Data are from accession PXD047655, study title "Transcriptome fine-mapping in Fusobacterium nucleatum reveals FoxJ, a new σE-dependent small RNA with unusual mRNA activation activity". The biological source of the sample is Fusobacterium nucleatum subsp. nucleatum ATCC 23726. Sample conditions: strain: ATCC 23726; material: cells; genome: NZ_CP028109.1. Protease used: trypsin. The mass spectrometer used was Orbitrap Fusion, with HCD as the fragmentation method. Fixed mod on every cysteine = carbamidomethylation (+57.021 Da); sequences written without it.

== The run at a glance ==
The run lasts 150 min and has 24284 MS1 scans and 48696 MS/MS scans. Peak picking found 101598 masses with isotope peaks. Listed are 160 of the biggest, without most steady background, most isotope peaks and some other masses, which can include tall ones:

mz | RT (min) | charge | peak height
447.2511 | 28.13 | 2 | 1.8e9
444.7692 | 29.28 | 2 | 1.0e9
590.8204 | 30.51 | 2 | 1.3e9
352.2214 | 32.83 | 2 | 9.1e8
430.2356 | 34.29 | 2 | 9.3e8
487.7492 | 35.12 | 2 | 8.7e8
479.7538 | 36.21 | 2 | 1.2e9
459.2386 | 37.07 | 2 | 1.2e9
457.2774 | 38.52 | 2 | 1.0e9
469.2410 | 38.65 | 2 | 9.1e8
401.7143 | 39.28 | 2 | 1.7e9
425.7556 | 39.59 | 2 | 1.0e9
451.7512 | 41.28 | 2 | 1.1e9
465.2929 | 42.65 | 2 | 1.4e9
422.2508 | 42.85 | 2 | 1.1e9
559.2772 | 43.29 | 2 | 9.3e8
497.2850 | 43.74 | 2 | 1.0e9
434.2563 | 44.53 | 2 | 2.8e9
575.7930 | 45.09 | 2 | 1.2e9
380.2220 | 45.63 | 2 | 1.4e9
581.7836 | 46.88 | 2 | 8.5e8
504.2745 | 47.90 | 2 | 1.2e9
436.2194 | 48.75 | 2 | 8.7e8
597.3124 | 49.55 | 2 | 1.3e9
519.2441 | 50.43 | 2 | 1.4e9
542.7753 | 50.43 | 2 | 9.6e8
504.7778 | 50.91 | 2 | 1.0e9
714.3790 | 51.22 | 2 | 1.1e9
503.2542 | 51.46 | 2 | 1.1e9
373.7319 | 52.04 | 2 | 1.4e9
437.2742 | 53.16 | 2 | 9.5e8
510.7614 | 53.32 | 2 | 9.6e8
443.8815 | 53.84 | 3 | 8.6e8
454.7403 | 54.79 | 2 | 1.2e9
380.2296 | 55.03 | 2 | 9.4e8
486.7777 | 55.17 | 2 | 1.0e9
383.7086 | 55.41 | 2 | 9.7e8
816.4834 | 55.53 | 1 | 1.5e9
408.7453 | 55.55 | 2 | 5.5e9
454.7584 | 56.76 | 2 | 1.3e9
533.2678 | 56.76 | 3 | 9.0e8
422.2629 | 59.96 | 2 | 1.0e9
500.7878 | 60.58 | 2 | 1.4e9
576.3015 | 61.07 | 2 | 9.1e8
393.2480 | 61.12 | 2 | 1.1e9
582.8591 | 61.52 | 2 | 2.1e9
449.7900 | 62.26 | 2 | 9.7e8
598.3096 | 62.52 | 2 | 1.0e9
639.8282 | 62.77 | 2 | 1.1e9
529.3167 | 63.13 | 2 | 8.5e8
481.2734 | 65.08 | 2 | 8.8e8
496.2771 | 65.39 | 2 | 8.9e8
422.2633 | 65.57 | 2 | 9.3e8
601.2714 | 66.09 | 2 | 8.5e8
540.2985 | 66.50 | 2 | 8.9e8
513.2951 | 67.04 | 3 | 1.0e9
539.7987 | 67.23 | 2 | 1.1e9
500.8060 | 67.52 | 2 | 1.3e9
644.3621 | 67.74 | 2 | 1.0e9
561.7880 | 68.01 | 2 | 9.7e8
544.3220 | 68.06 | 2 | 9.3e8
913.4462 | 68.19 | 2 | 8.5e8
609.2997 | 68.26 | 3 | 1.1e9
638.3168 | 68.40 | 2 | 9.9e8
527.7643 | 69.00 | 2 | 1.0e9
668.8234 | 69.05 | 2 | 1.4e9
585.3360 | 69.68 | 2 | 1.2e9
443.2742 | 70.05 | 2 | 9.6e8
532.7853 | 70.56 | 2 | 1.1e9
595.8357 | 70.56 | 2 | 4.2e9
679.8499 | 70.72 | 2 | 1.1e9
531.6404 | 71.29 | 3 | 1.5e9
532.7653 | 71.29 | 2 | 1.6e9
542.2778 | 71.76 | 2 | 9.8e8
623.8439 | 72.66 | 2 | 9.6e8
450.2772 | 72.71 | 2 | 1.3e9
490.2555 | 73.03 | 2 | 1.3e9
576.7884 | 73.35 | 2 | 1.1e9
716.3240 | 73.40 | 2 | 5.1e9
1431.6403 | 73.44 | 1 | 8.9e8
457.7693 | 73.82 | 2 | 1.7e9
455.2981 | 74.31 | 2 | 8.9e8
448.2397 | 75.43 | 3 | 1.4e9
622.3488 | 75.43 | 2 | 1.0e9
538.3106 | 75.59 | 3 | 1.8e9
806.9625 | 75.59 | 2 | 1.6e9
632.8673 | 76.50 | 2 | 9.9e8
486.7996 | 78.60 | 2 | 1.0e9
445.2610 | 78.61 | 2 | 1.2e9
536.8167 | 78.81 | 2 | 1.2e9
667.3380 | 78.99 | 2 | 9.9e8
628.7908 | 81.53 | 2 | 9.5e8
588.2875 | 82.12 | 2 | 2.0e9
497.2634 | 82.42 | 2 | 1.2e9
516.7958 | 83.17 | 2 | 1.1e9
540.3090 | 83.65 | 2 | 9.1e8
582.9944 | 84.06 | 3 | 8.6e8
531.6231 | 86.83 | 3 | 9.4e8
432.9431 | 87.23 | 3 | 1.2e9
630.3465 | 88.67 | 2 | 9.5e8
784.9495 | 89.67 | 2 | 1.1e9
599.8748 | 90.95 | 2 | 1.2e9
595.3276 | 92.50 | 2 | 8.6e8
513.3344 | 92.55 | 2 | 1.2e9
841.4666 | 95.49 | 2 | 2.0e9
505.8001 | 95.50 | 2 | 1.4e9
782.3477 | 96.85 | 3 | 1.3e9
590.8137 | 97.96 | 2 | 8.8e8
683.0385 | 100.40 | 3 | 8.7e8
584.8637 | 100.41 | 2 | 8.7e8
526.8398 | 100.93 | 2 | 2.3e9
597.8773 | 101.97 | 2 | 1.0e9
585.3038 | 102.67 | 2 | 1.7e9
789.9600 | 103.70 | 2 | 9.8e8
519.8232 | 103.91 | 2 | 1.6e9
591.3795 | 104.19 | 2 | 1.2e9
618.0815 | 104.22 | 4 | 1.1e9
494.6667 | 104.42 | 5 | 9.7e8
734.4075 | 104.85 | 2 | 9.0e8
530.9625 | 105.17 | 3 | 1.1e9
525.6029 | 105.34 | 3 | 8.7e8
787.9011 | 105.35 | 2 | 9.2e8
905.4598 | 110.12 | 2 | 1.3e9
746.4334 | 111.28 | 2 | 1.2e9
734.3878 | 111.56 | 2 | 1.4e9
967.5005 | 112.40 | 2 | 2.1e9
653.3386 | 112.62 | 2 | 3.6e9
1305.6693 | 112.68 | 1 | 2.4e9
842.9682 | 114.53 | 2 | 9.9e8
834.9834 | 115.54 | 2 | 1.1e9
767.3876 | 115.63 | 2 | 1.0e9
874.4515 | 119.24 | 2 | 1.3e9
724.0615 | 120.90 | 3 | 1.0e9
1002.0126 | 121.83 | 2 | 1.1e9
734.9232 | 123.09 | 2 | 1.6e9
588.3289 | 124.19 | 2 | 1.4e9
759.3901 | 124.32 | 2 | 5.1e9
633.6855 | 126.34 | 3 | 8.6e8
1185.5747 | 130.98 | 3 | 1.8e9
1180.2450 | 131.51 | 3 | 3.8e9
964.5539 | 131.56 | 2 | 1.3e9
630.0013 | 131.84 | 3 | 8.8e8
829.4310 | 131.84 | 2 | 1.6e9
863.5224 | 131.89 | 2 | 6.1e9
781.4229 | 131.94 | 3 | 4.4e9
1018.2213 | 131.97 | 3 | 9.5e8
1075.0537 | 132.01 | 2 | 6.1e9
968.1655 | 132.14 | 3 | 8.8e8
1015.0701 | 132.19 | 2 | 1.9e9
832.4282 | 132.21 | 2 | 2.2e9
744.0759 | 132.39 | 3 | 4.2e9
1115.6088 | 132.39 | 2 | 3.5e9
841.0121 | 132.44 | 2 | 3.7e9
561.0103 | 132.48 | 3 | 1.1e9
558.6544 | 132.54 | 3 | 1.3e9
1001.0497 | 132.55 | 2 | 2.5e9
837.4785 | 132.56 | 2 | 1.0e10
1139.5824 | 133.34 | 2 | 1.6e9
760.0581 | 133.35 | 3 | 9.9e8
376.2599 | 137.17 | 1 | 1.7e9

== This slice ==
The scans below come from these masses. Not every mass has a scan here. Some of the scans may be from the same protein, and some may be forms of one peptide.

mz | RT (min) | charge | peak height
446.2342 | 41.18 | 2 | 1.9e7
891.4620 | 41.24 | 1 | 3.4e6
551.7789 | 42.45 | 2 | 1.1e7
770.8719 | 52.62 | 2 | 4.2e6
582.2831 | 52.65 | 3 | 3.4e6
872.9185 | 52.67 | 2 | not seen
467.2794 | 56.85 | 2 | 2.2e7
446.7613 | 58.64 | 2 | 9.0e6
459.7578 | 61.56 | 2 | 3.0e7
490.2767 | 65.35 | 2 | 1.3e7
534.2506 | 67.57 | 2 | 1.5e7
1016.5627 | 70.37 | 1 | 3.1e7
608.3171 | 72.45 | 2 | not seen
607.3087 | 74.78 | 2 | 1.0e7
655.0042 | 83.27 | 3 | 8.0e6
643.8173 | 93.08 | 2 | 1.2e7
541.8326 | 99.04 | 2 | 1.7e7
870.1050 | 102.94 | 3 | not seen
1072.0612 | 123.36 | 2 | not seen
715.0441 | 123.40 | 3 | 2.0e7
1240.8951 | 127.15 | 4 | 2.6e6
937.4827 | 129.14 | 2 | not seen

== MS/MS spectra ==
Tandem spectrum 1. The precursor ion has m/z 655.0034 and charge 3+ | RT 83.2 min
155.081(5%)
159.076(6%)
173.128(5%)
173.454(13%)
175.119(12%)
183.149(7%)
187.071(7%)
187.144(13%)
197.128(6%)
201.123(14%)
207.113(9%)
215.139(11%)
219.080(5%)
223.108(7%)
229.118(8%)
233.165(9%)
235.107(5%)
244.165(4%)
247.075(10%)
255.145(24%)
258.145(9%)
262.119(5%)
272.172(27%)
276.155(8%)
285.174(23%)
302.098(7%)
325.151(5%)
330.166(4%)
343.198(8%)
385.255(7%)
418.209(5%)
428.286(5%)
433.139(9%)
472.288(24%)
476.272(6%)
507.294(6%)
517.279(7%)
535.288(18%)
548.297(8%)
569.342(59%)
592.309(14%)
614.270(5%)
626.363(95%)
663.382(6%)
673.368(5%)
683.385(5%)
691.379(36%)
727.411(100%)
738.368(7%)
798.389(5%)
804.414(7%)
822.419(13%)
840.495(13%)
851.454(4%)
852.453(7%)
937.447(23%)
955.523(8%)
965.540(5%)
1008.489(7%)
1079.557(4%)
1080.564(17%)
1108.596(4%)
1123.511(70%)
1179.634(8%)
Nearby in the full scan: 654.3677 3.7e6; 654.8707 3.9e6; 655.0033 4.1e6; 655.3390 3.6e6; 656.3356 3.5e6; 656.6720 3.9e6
Fragment matches: y1 = 175.119, y2 = 272.172, y3 = 385.255, y4 = 472.288, y5 = 569.342, y5 2+ = 285.174, y6 = 626.363, y7 = 727.411, y8 = 840.495, y9 = 955.523, b5 = 535.288, b6 = 592.309, b7 = 691.379, b8 = 822.419, b9 = 937.447, b10 = 1008.489, b11 = 1123.511, y2-NH3 = 255.145, b4-H2O = 418.209, b5-H2O = 517.279, b7-H2O = 673.368, b8-H2O = 804.414, a5 = 507.294, a7 = 663.382, internal GP = 155.081, internal TG = 159.076, internal SI-CO = 173.128, internal DA = 187.071, internal IT-CO = 187.144, internal IT-H2O = 197.128, internal SI = 201.123, internal IT = 215.139, internal MD-CO = 219.080, internal DI = 229.118, internal MD = 247.075, internal DAD = 302.098, internal DIT = 330.166, internal MDAD = 433.139
Interpretation: KGYSVGVMDADITGPSIPR (confidence 99%)
Source protein: Iron-sulfur cluster carrier protein (HMPREF0397_1077, D5RCZ2)
Likely co-fragmented peptide: KVDIIFDSIEK [z=2] - y2 = 276.155, b3 = 343.198, y4 = 476.272, y6 = 738.368, y7 = 851.454, y9 = 1079.557

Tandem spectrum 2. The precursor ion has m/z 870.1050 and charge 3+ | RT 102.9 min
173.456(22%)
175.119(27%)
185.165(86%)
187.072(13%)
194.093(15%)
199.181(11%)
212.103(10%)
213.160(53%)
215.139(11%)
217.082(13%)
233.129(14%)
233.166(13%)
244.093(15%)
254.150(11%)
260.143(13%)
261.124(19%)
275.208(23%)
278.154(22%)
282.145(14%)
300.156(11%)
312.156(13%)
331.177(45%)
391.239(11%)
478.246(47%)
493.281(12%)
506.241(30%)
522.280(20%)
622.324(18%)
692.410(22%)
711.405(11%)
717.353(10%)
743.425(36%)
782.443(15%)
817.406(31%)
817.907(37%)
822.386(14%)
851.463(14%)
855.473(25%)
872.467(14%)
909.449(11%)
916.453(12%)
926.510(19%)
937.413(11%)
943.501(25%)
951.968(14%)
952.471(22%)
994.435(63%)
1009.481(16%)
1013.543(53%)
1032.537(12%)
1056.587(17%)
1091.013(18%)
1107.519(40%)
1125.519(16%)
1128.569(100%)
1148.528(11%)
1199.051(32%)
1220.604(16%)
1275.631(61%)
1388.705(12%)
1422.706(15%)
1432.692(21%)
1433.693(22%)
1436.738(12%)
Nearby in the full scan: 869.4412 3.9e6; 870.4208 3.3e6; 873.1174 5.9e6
Fragment matches: y2 = 278.154, y3 = 391.239, y4 = 522.280, y7 = 822.386, y8 = 937.413, y9 = 994.435, y10 = 1107.519, y11 = 1220.604, b7 = 711.405, b8 = 782.443, b10 = 1032.537, b13 = 1275.631, b14 = 1388.705, y2-H2O = 260.143, y2-NH3 = 261.124, b3-H2O = 254.150, b9-H2O = 851.463, b12-H2O = 1128.569, internal GGE = 244.093, internal GEL-H2O = 282.145, internal GEL = 300.156, internal PDV = 312.156
Interpretation: GTIKPDVASYGGELLLGDNGEMIMK (confidence 99%)
Source protein: Peptidase S8/S53 domain-containing protein (HMPREF0397_1075, D5RCZ0)

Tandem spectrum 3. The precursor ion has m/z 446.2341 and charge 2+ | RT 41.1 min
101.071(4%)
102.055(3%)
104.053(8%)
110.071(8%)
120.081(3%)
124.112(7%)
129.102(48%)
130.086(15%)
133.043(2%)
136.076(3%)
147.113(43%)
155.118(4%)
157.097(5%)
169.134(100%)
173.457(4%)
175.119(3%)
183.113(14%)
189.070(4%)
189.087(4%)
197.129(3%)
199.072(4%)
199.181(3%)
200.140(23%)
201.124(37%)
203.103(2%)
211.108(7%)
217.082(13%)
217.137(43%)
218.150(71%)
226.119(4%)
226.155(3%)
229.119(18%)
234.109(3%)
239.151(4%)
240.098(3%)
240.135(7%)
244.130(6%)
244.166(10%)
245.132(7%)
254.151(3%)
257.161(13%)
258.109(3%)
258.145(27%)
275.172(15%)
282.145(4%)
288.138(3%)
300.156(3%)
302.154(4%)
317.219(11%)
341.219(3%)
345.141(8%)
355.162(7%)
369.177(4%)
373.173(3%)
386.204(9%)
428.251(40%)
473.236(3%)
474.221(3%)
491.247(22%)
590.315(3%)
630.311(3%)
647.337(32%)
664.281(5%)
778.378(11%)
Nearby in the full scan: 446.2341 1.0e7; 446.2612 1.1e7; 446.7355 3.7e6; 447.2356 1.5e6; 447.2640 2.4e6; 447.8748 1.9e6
Fragment matches: y1 = 147.113, y2 = 275.172, y4 = 491.247, y5 = 590.315, y6 = 647.337, y7 = 778.378, b2 = 245.132, b3 = 302.154, y1-H2O = 129.102, y1-NH3 = 130.086, y2-H2O = 257.161, y2-NH3 = 258.145, y3-H2O = 386.204, y4-H2O = 473.236, y4-NH3 = 474.221, y6-NH3 = 630.311, a2 = 217.137, internal GVS-H2O = 226.119, internal GVS = 244.130, internal MGV = 288.138, internal SEQ = 345.141, internal GVSE = 373.173, imm Q = 101.071, imm E = 102.055, imm M = 104.053
Interpretation: LMGVSEQK (confidence 99%)
Source protein: Iron-sulfur cluster carrier protein (HMPREF0397_1077, D5RCZ2)

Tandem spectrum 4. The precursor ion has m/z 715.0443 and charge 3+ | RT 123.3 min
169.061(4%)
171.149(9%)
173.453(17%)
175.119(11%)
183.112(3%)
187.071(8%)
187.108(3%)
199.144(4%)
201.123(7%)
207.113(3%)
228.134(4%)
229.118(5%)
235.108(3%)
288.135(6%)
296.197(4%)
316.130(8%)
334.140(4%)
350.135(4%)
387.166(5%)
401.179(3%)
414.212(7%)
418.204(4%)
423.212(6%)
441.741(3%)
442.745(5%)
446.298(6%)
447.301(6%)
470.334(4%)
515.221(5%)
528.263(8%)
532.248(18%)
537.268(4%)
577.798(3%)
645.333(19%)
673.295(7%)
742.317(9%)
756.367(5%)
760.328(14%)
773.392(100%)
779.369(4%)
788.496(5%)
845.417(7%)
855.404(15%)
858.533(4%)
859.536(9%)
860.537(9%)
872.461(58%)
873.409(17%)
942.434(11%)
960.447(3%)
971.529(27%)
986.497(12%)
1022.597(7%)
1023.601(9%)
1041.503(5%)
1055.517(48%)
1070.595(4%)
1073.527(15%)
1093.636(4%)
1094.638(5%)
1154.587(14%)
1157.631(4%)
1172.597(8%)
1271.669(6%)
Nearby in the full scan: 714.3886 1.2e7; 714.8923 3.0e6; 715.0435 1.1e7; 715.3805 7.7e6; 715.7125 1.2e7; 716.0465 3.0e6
Fragment matches: y1 = 175.119, y3 = 418.204, y4 = 532.248, y5 = 645.333, y7 = 773.392, y8 = 872.461, y9 = 971.529, y10 = 1070.595, y11 = 1157.631, b3 = 414.212, b6 = 673.295, b7 = 760.328, b8 = 873.409, b9 = 986.497, b10 = 1073.527, b10 2+ = 537.268, b11 = 1172.597, b12 = 1271.669, y3-NH3 = 401.179, y4-NH3 = 515.221, y7-NH3 = 756.367, b7-H2O = 742.317, b8-H2O = 855.404, b10-H2O = 1055.517, b10-H2O 2+ = 528.263, b11-H2O = 1154.587, b11-H2O 2+ = 577.798, a8 = 845.417, internal VV-CO = 171.149, internal SL-H2O = 183.112, internal SV = 187.108, internal VV = 199.144, internal SL = 201.123, internal IN = 228.134
Interpretation: LYHGSDSLLSVVVGAINNER (confidence 99%)
Source protein: Peptidase S8/S53 domain-containing protein (HMPREF0397_1075, D5RCZ0)

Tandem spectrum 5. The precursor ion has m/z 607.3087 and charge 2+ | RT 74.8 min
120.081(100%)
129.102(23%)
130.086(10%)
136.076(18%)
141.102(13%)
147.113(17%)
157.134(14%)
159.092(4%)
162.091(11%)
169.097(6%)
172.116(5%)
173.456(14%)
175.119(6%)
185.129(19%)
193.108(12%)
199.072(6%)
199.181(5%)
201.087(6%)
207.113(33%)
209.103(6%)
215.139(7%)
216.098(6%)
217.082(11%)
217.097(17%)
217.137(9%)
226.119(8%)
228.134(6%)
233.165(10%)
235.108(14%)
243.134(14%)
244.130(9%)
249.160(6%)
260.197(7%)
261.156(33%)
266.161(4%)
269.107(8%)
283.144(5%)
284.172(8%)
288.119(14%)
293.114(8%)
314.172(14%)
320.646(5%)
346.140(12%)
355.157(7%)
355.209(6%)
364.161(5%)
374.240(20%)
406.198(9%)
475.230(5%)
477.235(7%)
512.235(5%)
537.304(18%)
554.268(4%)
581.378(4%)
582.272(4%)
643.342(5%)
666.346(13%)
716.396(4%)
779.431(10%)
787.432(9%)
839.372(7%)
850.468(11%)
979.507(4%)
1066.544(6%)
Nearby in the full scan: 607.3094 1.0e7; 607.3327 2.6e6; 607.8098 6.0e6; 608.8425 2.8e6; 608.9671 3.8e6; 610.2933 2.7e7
Fragment matches: y1 = 147.113, y2 = 261.156, y3 = 374.240, y4 = 537.304, y5 = 666.346, y6 = 779.431, y7 = 850.468, y8 = 979.507, y9 = 1066.544, b2 = 235.108, y1-H2O = 129.102, y1-NH3 = 130.086, y2-NH3 = 244.130, b2-H2O = 217.097, b3-H2O = 346.140, a2 = 207.113, internal AL-CO = 157.134, internal AL = 185.129, internal SE-H2O = 199.072, internal EA = 201.087, internal LE-CO = 215.139, internal SE = 217.082, internal IN = 228.134, internal LE = 243.134, internal SEA = 288.119, internal EY = 293.114, internal EAL = 314.172, internal LEY = 406.198, internal ALEY = 477.235, imm F = 120.081, imm Y = 136.076
Interpretation: FSEALEYINK (confidence 99%)
Source protein: Tetratricopeptide repeat protein (HMPREF0397_1350, D5RDR5)

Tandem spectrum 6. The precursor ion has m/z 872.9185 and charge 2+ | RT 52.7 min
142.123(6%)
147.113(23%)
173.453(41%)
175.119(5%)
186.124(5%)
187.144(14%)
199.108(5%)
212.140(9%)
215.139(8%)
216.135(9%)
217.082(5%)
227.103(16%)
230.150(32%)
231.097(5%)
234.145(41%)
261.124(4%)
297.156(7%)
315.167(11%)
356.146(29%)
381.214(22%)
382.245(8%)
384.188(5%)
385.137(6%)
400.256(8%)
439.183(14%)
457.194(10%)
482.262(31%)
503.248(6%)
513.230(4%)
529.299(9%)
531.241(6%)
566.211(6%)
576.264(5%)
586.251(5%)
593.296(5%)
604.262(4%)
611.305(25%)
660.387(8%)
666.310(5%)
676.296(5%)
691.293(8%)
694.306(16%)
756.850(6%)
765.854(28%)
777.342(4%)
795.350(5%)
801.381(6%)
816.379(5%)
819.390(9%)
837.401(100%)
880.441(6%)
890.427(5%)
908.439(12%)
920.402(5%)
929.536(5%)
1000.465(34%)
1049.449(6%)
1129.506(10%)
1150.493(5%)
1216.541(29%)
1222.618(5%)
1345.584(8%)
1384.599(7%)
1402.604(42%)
Fragment matches: y1 = 147.113, y2 = 234.145, y3 = 381.214, y4 = 482.262, y5 = 611.305, y7 = 837.401, y8 = 1000.465, y9 = 1129.506, y10 = 1216.541, y11 = 1345.584, y12 = 1402.604, y13 2+ = 765.854, y14 2+ = 816.379, b2 = 215.139, b4 = 400.256, b5 = 529.299, b8 = 908.439, b9 2+ = 503.248, y2-H2O = 216.135, y5-H2O = 593.296, y7-H2O = 819.390, y12-H2O = 1384.599, y13-H2O 2+ = 756.850, b4-H2O = 382.245, b8-H2O = 890.427, a2 = 187.144, a8 = 880.441, internal KG = 186.124, internal PE-CO = 199.108, internal TK-H2O = 212.140, internal ES = 217.082, internal PE = 227.103, internal TK = 230.150, internal ET = 231.097, internal YP = 261.124, internal KGE-H2O = 297.156, internal KGE = 315.167, internal PEE = 356.146, internal PEET = 457.194, internal PEETF = 604.262, internal PEETFS = 691.293
Interpretation: LTKGESEYPEETFSK (confidence 99%)
Source protein: Iron-sulfur cluster carrier protein (HMPREF0397_1077, D5RCZ2)

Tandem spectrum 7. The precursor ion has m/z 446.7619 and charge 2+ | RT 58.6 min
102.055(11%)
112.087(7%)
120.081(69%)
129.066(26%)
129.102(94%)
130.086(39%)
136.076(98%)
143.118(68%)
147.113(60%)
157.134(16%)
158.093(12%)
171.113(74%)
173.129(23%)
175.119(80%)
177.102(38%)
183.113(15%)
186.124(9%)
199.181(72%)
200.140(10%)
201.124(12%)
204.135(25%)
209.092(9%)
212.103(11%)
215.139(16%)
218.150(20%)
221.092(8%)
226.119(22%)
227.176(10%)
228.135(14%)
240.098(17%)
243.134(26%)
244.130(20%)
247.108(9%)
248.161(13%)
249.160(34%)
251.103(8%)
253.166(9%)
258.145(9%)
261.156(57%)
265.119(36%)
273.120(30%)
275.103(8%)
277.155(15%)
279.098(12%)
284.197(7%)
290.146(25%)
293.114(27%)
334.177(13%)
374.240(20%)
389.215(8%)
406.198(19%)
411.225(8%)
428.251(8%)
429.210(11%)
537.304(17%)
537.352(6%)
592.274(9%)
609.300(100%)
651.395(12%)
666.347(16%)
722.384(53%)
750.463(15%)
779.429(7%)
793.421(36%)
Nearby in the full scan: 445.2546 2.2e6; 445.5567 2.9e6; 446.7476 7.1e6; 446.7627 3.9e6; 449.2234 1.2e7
Fragment matches: y1 = 147.113, y2 = 261.156, y3 = 374.240, y4 = 537.304, y5 = 666.347, y6 = 779.429, b2 = 227.176, y1-H2O = 129.102, y1-NH3 = 130.086, y2-NH3 = 244.130, a2 = 199.181, internal IEY = 406.198, imm E = 102.055, imm Y = 136.076
Interpretation: IIEYLNK (confidence 95%)
Source protein: Tetratricopeptide repeat protein (HMPREF0397_1350, D5RDR5)

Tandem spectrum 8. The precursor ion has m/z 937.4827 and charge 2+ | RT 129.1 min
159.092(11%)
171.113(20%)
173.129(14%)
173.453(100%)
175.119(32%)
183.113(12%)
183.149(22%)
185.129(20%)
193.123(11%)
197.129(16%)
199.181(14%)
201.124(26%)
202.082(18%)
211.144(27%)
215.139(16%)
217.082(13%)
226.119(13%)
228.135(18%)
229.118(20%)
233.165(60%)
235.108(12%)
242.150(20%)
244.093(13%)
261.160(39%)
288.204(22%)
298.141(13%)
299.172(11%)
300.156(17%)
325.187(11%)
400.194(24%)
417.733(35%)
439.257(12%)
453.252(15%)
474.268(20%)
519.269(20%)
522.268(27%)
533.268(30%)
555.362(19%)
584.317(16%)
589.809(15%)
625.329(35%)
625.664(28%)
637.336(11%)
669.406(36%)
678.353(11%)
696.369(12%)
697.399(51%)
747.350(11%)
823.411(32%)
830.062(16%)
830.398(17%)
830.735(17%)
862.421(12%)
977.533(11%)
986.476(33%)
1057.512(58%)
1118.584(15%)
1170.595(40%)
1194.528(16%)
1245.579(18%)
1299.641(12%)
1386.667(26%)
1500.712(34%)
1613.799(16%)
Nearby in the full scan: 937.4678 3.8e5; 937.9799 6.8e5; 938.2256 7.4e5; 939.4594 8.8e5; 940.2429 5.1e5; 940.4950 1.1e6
Fragment matches: y1 = 175.119, y2 = 288.204, y4 = 474.268, y5 = 637.336, y6 = 823.411, y7 = 986.476, y8 = 1057.512, y9 = 1170.595, y10 = 1299.641, y11 = 1386.667, y12 = 1500.712, y13 = 1613.799, b2 = 261.160, a2 = 233.165, internal GEL = 300.156, imm W = 159.092
Interpretation: IFLNSEIAYWYGELR (confidence 99%)
Source protein: Tetratricopeptide repeat protein (HMPREF0397_1350, D5RDR5)

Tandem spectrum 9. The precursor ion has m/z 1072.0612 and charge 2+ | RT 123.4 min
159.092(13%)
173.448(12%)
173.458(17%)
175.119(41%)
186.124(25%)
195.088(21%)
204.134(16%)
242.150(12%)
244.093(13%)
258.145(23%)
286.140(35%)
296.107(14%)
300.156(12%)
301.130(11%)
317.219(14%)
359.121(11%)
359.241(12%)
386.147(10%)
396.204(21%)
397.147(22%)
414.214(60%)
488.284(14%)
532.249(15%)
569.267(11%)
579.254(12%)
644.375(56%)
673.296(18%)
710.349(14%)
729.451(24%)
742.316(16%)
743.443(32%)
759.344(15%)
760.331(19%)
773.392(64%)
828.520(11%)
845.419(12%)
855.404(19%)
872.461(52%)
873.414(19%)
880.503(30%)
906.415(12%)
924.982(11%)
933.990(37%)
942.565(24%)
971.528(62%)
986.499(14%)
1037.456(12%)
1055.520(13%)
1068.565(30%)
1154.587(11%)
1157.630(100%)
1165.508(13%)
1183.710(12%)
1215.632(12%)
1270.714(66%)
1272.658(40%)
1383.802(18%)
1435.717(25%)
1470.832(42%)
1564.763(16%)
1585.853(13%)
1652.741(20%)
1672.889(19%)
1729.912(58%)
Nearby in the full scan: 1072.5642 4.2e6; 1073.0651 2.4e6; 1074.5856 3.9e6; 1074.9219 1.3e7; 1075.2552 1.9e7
Same neutral mass as scan 4, at another charge and at about the same time. Shared peaks include that scan's b8, b9, y1, y4, y7, y8, y9 and y11.
Fragment matches: y1 = 175.119, y4 = 532.249, y7 = 773.392, y8 = 872.461, y9 = 971.528, y11 = 1157.630, y12 = 1270.714, y13 = 1383.802, y14 = 1470.832, y15 = 1585.853, y16 = 1672.889, y17 = 1729.912, y18 2+ = 933.990, b3 = 414.214, b6 = 673.296, b7 = 760.331, b8 = 873.414, b9 = 986.499, y18-H2O 2+ = 924.982, b3-H2O = 396.204, b7-H2O = 742.316, b8-H2O = 855.404, b10-H2O = 1055.520, b11-H2O = 1154.587, a8 = 845.419, internal HG = 195.088, internal GAI = 242.150, internal NE = 244.093, internal YH = 301.130, internal HGSD = 397.147
Interpretation: LYHGSDSLLSVVVGAINNER (confidence 99%)
Source protein: Peptidase S8/S53 domain-containing protein (HMPREF0397_1075, D5RCZ0)

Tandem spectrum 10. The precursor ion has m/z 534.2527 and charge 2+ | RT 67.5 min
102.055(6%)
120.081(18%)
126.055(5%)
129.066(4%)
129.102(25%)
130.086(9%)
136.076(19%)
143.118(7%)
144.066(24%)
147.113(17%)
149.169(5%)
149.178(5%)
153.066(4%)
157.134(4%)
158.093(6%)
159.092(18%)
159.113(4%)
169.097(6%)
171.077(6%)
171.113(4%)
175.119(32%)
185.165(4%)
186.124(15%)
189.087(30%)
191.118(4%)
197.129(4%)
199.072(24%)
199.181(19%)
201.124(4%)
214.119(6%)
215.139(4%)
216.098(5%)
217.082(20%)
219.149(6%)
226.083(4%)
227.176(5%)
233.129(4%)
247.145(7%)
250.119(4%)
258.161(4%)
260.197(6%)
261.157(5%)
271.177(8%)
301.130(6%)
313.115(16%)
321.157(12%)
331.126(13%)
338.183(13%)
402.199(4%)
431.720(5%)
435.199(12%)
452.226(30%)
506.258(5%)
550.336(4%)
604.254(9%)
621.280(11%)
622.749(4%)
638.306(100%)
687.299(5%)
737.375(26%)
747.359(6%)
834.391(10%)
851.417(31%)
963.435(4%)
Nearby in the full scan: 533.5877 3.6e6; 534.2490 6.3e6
Fragment matches: y1 = 175.119, y2 = 338.183, y3 = 452.226, y4 = 638.306, y5 = 737.375, y6 = 851.417, b2 = 217.082, b3 = 331.126, y1-NH3 = 158.093, y2-NH3 = 321.157, y3-NH3 = 435.199, y4-NH3 = 621.280, y6-NH3 = 834.391, b2-H2O = 199.072, b3-H2O = 313.115, a2 = 189.087, internal NV-CO = 186.124, internal NV = 214.119, internal TN = 216.098, internal WN = 301.130, imm Y = 136.076, imm W = 159.092
Interpretation: DTNVWNYR (confidence 90%)
Source protein: Tetratricopeptide repeat protein (HMPREF0397_1350, D5RDR5)

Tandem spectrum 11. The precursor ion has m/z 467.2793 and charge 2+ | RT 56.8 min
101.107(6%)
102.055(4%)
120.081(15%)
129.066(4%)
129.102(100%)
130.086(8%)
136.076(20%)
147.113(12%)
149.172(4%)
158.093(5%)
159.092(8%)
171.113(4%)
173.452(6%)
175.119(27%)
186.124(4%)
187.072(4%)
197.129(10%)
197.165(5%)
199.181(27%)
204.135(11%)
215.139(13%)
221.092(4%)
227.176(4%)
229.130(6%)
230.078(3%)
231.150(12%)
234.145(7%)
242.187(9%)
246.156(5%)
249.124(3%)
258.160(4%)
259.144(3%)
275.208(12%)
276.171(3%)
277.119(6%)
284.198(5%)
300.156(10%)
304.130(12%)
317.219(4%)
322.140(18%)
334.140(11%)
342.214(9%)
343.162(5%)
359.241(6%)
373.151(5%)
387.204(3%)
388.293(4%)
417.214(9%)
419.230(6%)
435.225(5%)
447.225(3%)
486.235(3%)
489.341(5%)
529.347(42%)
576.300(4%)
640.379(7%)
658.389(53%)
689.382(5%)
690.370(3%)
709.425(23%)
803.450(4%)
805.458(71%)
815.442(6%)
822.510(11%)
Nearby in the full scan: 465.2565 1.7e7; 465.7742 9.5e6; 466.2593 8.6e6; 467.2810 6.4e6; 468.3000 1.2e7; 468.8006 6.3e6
Fragment matches: y1 = 175.119, y2 = 246.156, y3 = 359.241, y5 = 529.347, y6 = 658.389, y7 = 805.458, b2 = 276.171, y1-NH3 = 158.093, y2-NH3 = 229.130, y3-NH3 = 342.214, y6-H2O = 640.379, b2-H2O = 258.160, b2-NH3 = 259.144, b3-H2O = 387.204, a1 = 101.107, internal GIL = 284.198, internal EGI = 300.156, internal FEG = 334.140, internal FEGI = 447.225, imm E = 102.055, imm F = 120.081
Interpretation: KFEGILAR (confidence 99%)
Source protein: Peptidase S8/S53 domain-containing protein (HMPREF0397_1075, D5RCZ0)

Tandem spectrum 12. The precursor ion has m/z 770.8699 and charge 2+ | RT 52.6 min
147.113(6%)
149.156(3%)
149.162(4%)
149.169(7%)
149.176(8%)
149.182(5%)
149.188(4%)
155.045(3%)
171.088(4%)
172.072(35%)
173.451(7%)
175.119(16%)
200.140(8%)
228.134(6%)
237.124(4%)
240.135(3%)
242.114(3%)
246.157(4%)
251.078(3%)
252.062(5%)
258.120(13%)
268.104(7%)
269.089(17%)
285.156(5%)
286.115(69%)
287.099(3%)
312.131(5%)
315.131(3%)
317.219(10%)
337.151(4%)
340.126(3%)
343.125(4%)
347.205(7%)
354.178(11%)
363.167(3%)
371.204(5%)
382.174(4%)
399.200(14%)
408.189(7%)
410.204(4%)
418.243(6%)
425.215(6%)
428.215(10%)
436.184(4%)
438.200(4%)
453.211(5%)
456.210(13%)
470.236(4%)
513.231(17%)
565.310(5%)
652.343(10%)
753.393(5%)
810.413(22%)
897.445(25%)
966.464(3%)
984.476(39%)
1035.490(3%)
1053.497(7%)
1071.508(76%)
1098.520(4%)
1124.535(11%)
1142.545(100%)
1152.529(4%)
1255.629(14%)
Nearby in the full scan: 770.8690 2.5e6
Fragment matches: y1 = 175.119, y2 = 246.157, y3 = 347.205, y4 = 418.243, y5 = 565.310, y6 = 652.343, y7 = 753.393, y8 = 810.413, y9 = 897.445, y10 = 984.476, y11 = 1071.508, y12 = 1142.545, y13 = 1255.629, b2 = 172.072, b3 = 286.115, b4 = 399.200, b5 = 470.236, y10-H2O = 966.464, y11-H2O = 1053.497, y12-H2O = 1124.535, b2-NH3 = 155.045, b3-H2O = 268.104, b3-NH3 = 269.089, b4-NH3 = 382.174, b5-NH3 = 453.211, a3 = 258.120, a4 = 371.204, internal NI-CO = 200.140, internal NI = 228.134, internal GNI = 285.156
Interpretation: NGNIASSSGTSFATAR (confidence 99%)
Source protein: Peptidase S8/S53 domain-containing protein (HMPREF0397_1075, D5RCZ0)

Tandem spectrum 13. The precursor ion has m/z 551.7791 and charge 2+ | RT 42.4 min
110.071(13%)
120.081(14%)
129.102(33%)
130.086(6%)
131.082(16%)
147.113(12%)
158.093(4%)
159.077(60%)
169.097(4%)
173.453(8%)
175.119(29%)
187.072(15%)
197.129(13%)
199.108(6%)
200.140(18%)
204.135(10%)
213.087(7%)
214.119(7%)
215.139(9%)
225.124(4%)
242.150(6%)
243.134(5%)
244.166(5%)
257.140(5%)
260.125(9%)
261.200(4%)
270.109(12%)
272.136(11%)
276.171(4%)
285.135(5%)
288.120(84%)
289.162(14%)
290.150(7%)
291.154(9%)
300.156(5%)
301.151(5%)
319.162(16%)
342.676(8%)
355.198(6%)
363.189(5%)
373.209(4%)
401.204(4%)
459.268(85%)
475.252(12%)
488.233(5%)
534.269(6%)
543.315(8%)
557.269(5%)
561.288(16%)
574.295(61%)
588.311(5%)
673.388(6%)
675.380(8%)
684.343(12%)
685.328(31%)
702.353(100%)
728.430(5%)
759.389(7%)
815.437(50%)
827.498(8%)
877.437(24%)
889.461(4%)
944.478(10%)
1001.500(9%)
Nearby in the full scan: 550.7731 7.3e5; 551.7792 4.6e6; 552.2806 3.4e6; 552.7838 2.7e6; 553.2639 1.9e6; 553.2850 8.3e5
Fragment matches: y1 = 175.119, y2 = 289.162, y4 = 459.268, y5 = 574.295, y6 = 702.353, y7 = 815.437, y8 = 944.478, y9 = 1001.500, b2 = 159.077, b3 = 288.120, b4 = 401.204, y1-NH3 = 158.093, y2-NH3 = 272.136, y5-NH3 = 557.269, y6-H2O = 684.343, y6-NH3 = 685.328, y6-H2O 2+ = 342.676, b3-H2O = 270.109, a2 = 131.082, a3 = 260.125, a4 = 373.209, internal GE = 187.072, internal EI-CO = 215.139, internal EI-H2O = 225.124, internal IQ = 242.150, internal EI = 243.134, internal GEI = 300.156
Interpretation: TGEIQDGINR (confidence 99%)
Source protein: Tetratricopeptide repeat protein (HMPREF0397_1350, D5RDR5)

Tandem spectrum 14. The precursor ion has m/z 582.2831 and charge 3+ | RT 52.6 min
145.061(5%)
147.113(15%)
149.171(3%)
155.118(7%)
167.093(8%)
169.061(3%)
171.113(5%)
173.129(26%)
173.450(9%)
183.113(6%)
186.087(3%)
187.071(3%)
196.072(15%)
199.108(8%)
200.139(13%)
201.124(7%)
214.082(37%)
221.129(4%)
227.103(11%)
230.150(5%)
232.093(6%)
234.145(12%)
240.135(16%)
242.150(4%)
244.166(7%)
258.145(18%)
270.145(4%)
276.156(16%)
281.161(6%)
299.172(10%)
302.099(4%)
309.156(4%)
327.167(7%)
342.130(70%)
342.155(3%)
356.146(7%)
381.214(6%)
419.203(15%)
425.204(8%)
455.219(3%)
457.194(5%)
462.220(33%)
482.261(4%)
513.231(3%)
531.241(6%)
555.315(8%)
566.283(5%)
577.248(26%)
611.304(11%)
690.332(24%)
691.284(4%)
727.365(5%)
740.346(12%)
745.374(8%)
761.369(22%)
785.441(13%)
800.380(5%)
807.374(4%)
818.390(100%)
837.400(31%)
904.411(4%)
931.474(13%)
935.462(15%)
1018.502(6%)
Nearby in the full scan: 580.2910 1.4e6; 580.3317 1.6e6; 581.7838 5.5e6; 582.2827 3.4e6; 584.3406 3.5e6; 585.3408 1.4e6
Same neutral mass as scan 6, at another charge and at about the same time. Shared peaks include scan 6's y1, y2, y3, y4, y5 and y7.
Fragment matches: y1 = 147.113, y2 = 234.145, y3 = 381.214, y4 = 482.261, y5 = 611.304, y6 = 740.346, y7 = 837.400, y7 2+ = 419.203, b7 = 745.374, y14-H2O 2+ = 807.374, b7-H2O = 727.365
Interpretation: LTKGESEYPEETFSK (confidence 99%)
Source protein: Iron-sulfur cluster carrier protein (HMPREF0397_1077, D5RCZ2)

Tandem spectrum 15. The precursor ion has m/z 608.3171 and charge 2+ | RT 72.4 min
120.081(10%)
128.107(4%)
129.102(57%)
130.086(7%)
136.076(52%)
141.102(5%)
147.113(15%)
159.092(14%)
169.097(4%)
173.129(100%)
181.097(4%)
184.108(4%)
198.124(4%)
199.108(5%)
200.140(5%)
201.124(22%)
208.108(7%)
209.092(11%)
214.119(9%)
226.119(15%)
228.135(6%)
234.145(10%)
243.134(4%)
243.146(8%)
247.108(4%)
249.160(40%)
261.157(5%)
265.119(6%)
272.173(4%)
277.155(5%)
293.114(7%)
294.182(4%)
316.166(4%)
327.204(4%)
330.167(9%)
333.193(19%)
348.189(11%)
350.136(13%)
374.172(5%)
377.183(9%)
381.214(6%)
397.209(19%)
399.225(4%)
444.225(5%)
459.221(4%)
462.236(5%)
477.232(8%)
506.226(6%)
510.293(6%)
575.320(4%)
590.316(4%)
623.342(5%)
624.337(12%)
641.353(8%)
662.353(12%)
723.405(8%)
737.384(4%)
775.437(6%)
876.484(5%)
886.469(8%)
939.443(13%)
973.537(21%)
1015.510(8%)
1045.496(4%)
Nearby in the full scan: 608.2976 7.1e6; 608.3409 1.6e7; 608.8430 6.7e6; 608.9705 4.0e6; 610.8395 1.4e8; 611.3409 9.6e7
Fragment matches: y1 = 147.113, y2 = 234.145, y3 = 397.209, y4 = 510.293, y5 = 624.337, y6 = 723.405, y7 = 886.469, y8 = 1015.510, b2 = 201.124, b3 = 330.167, y1-H2O = 129.102, y1-NH3 = 130.086, a2 = 173.129, internal VNI = 327.204, internal YVN = 377.183, internal EYVN = 506.226, imm Y = 136.076
Interpretation: SIEYVNIYSK (confidence 99%)
Source protein: Tetratricopeptide repeat protein (HMPREF0397_1350, D5RDR5)
Likely co-fragmented peptide: KNPTISLEWK [z=2] - b2 = 243.146, y2 = 333.193, y3 = 462.236, y4 = 575.320, y5 = 662.353, y6 = 775.437, y7 = 876.484, y8 = 973.537

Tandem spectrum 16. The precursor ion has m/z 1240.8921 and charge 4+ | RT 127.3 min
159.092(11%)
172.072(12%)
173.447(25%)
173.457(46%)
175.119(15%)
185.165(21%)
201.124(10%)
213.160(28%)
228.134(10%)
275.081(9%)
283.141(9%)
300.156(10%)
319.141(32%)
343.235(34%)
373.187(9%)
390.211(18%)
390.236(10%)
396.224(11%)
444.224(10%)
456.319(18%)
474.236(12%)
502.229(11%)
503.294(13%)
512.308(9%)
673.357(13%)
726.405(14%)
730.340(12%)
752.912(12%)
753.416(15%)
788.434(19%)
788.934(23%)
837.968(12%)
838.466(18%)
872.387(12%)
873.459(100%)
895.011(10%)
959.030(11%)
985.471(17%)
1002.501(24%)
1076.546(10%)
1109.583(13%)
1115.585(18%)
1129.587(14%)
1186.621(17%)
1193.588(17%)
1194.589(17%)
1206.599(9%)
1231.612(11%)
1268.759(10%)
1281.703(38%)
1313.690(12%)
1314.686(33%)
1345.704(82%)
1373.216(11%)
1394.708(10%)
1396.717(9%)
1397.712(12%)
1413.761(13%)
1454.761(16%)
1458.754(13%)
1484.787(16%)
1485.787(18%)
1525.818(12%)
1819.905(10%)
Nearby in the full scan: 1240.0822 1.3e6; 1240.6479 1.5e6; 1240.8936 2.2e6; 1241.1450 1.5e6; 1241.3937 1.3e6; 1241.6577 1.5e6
Fragment matches: nothing assigned
Interpretation: no reliable match

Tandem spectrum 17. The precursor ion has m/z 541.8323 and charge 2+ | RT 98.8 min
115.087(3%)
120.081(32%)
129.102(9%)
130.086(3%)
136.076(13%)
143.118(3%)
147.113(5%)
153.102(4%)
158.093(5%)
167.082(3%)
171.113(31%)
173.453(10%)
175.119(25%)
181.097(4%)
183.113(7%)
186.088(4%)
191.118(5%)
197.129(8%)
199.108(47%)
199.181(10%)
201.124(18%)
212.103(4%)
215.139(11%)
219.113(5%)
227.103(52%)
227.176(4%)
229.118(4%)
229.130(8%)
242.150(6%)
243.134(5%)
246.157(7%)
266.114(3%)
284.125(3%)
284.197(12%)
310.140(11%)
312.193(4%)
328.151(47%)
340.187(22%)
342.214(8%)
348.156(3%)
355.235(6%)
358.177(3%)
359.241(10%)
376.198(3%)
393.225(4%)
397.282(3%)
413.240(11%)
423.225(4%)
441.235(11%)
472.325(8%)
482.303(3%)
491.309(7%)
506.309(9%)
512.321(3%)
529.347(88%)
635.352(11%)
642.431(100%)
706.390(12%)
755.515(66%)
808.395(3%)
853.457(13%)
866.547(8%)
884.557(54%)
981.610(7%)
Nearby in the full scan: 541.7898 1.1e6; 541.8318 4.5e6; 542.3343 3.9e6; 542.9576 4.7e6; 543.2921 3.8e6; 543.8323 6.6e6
Fragment matches: y1 = 175.119, y2 = 246.157, y3 = 359.241, y4 = 472.325, y5 = 529.347, y6 = 642.431, y7 = 755.515, y8 = 884.557, y9 = 981.610, y9 2+ = 491.309, b2 = 199.108, b3 = 328.151, b4 = 441.235, y1-NH3 = 158.093, y2-NH3 = 229.130, y3-NH3 = 342.214, y5-NH3 = 512.321, y8-H2O = 866.547, y9-H2O 2+ = 482.303, b2-H2O = 181.097, b3-H2O = 310.140, b4-H2O = 423.225, a2 = 171.113, a4 = 413.240, internal II-CO = 199.181, internal EI-CO = 215.139, internal PE = 227.103, internal II = 227.176, internal EI = 243.134, internal IIG = 284.197, internal PEI = 340.187, internal GILA = 355.235, internal IIGI = 397.282
Interpretation: TPEIIGILAR (confidence 99%)
Source protein: Tetratricopeptide repeat protein (HMPREF0397_1350, D5RDR5)
Likely co-fragmented peptide: EVFAEIFAR [z=2] - b2 = 229.118, y3 = 393.225, y4 = 506.309, y5 = 635.352, y6 = 706.390, y7 = 853.457

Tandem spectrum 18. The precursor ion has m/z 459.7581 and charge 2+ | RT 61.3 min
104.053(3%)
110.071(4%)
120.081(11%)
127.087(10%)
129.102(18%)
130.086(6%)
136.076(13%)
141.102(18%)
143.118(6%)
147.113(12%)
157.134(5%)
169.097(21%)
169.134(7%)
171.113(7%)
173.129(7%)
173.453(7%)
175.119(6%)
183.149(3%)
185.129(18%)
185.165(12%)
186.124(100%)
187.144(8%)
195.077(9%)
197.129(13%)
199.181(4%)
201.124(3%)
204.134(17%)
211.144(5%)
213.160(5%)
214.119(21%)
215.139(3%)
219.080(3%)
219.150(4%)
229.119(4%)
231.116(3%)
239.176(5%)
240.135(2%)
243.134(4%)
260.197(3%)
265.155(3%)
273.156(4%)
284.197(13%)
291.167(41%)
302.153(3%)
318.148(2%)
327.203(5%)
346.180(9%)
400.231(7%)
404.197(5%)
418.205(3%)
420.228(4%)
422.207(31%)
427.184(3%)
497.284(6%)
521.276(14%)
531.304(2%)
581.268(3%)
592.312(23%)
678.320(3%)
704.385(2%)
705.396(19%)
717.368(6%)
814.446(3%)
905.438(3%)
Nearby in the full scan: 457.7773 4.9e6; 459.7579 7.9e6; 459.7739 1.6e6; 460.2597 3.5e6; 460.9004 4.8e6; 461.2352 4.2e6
Fragment matches: y1 = 147.113, y2 = 204.134, y3 = 291.167, y4 = 422.207, y5 = 521.276, y6 = 592.312, y7 = 705.396, b2 = 214.119, b3 = 327.203, y1-H2O = 129.102, y1-NH3 = 130.086, y3-H2O = 273.156, y4-H2O = 404.197, a2 = 186.124, internal AV-CO = 143.118, internal IA-CO = 157.134, internal AV = 171.113, internal IA = 185.129, internal VI-CO = 185.165, internal VI = 213.160, internal MS = 219.080, internal VM = 231.116, internal VIA = 284.197, internal AVM = 302.153, internal VMS = 318.148, imm M = 104.053
Interpretation: NVIAVMSGK (confidence 99%)
Source protein: Iron-sulfur cluster carrier protein (HMPREF0397_1077, D5RCZ2)

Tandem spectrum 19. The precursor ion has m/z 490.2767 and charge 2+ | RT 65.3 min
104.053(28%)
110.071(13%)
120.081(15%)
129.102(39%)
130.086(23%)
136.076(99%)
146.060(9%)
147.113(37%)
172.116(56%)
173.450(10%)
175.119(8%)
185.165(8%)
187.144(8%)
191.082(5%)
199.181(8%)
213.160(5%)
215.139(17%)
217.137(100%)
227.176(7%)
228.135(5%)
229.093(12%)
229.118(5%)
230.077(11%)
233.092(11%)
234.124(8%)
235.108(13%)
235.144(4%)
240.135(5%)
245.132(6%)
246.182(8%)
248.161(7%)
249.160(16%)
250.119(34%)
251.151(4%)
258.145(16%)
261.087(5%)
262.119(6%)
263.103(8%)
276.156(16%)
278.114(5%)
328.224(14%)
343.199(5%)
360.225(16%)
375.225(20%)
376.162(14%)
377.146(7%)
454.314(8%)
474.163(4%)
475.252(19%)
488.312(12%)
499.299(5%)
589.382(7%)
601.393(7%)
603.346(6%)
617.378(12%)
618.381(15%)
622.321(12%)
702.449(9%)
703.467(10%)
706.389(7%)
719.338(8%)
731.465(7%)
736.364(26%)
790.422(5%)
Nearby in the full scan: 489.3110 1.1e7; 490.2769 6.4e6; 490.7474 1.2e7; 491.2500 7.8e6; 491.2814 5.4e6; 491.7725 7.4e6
Fragment matches: y1 = 147.113, y2 = 276.156, y3 = 375.225, y4 = 488.312, y5 = 601.393, b2 = 278.114, y1-H2O = 129.102, y1-NH3 = 130.086, y2-H2O = 258.145, b2-NH3 = 261.087, a2 = 250.119, internal TLI = 328.224, imm Y = 136.076
Interpretation: NYTLIVEK (confidence 99%)
Source protein: Peptidase S8/S53 domain-containing protein (HMPREF0397_1075, D5RCZ0)

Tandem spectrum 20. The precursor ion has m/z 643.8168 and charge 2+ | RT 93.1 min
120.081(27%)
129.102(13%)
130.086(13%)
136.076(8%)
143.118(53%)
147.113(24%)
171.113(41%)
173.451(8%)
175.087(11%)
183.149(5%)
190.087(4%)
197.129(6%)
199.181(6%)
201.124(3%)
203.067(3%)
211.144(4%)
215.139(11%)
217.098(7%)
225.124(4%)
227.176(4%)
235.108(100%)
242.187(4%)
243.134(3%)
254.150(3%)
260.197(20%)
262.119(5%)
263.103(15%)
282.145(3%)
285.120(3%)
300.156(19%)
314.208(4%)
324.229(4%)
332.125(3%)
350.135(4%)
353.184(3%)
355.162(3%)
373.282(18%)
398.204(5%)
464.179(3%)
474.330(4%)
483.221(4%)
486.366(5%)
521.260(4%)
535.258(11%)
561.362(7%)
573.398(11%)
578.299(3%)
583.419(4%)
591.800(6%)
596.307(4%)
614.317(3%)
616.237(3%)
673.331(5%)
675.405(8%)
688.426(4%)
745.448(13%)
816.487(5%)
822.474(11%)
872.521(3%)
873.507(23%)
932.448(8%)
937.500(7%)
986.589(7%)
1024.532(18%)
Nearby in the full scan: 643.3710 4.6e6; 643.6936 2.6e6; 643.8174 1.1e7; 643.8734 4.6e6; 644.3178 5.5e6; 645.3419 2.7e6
Fragment matches: y1 = 147.113, y2 = 260.197, y3 = 373.282, y4 = 474.330, y5 = 561.362, y6 = 675.405, y7 = 822.474, y8 = 937.500, y9 = 1024.532, b2 = 263.103, b3 = 350.135, y1-H2O = 129.102, y1-NH3 = 130.086, y2-H2O = 242.187, b3-H2O = 332.125, a2 = 235.108, internal TL-H2O = 197.129, internal LL-CO = 199.181, internal SD = 203.067, internal TL = 215.139, internal LL = 227.176, internal FN = 262.119, internal SDFN = 464.179, imm F = 120.081
Interpretation: DFSDFNSTLLK (confidence 99%)
Source protein: Peptidase S8/S53 domain-containing protein (HMPREF0397_1075, D5RCZ0)

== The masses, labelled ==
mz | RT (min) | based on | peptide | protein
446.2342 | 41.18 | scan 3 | LMGVSEQK | Iron-sulfur cluster carrier protein (D5RCZ2)
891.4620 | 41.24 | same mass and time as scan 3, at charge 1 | LMGVSEQK | Iron-sulfur cluster carrier protein (D5RCZ2)
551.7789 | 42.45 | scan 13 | TGEIQDGINR | Tetratricopeptide repeat protein (D5RDR5)
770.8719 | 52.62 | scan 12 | NGNIASSSGTSFATAR | Peptidase S8/S53 domain-containing protein (D5RCZ0)
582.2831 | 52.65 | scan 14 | LTKGESEYPEETFSK | Iron-sulfur cluster carrier protein (D5RCZ2)
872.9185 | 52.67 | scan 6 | LTKGESEYPEETFSK | Iron-sulfur cluster carrier protein (D5RCZ2)
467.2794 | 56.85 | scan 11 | KFEGILAR | Peptidase S8/S53 domain-containing protein (D5RCZ0)
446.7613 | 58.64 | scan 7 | IIEYLNK | Tetratricopeptide repeat protein (D5RDR5)
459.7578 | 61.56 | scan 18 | NVIAVMSGK | Iron-sulfur cluster carrier protein (D5RCZ2)
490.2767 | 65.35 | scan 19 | NYTLIVEK | Peptidase S8/S53 domain-containing protein (D5RCZ0)
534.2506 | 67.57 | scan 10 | DTNVWNYR | Tetratricopeptide repeat protein (D5RDR5)
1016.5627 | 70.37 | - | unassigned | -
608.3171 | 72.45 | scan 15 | SIEYVNIYSK | Tetratricopeptide repeat protein (D5RDR5)
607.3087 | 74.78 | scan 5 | FSEALEYINK | Tetratricopeptide repeat protein (D5RDR5)
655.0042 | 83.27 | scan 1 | KGYSVGVMDADITGPSIPR | Iron-sulfur cluster carrier protein (D5RCZ2)
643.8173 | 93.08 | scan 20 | DFSDFNSTLLK | Peptidase S8/S53 domain-containing protein (D5RCZ0)
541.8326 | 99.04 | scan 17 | TPEIIGILAR | Tetratricopeptide repeat protein (D5RDR5)
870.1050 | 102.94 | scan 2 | GTIKPDVASYGGELLLGDNGEMIMK | Peptidase S8/S53 domain-containing protein (D5RCZ0)
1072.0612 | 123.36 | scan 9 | LYHGSDSLLSVVVGAINNER | Peptidase S8/S53 domain-containing protein (D5RCZ0)
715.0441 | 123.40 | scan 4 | LYHGSDSLLSVVVGAINNER | Peptidase S8/S53 domain-containing protein (D5RCZ0)
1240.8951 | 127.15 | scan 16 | unassigned | -
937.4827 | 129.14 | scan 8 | IFLNSEIAYWYGELR | Tetratricopeptide repeat protein (D5RDR5)

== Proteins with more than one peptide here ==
- Scans 1, 3, 6, 14 and 18: 4 peptides of Iron-sulfur cluster carrier protein (HMPREF0397_1077, D5RCZ2). These scans cover residues 17-25, 44-70 and 231-245 of its 257 residues.
- Scans 2, 4, 9, 11, 12, 19 and 20: 6 peptides of Peptidase S8/S53 domain-containing protein (HMPREF0397_1075, D5RCZ0). These scans cover residues 253-272, 286-310, 318-333, 351-361, 466-473 and 488-495 of its 497 residues.
- Scans 5, 7, 8, 10, 13, 15 and 17: 7 peptides of Tetratricopeptide repeat protein (HMPREF0397_1350, D5RDR5). These scans cover residues 34-43, 67-74, 127-143, 239-248, 446-455 and 472-486 of its 665 residues.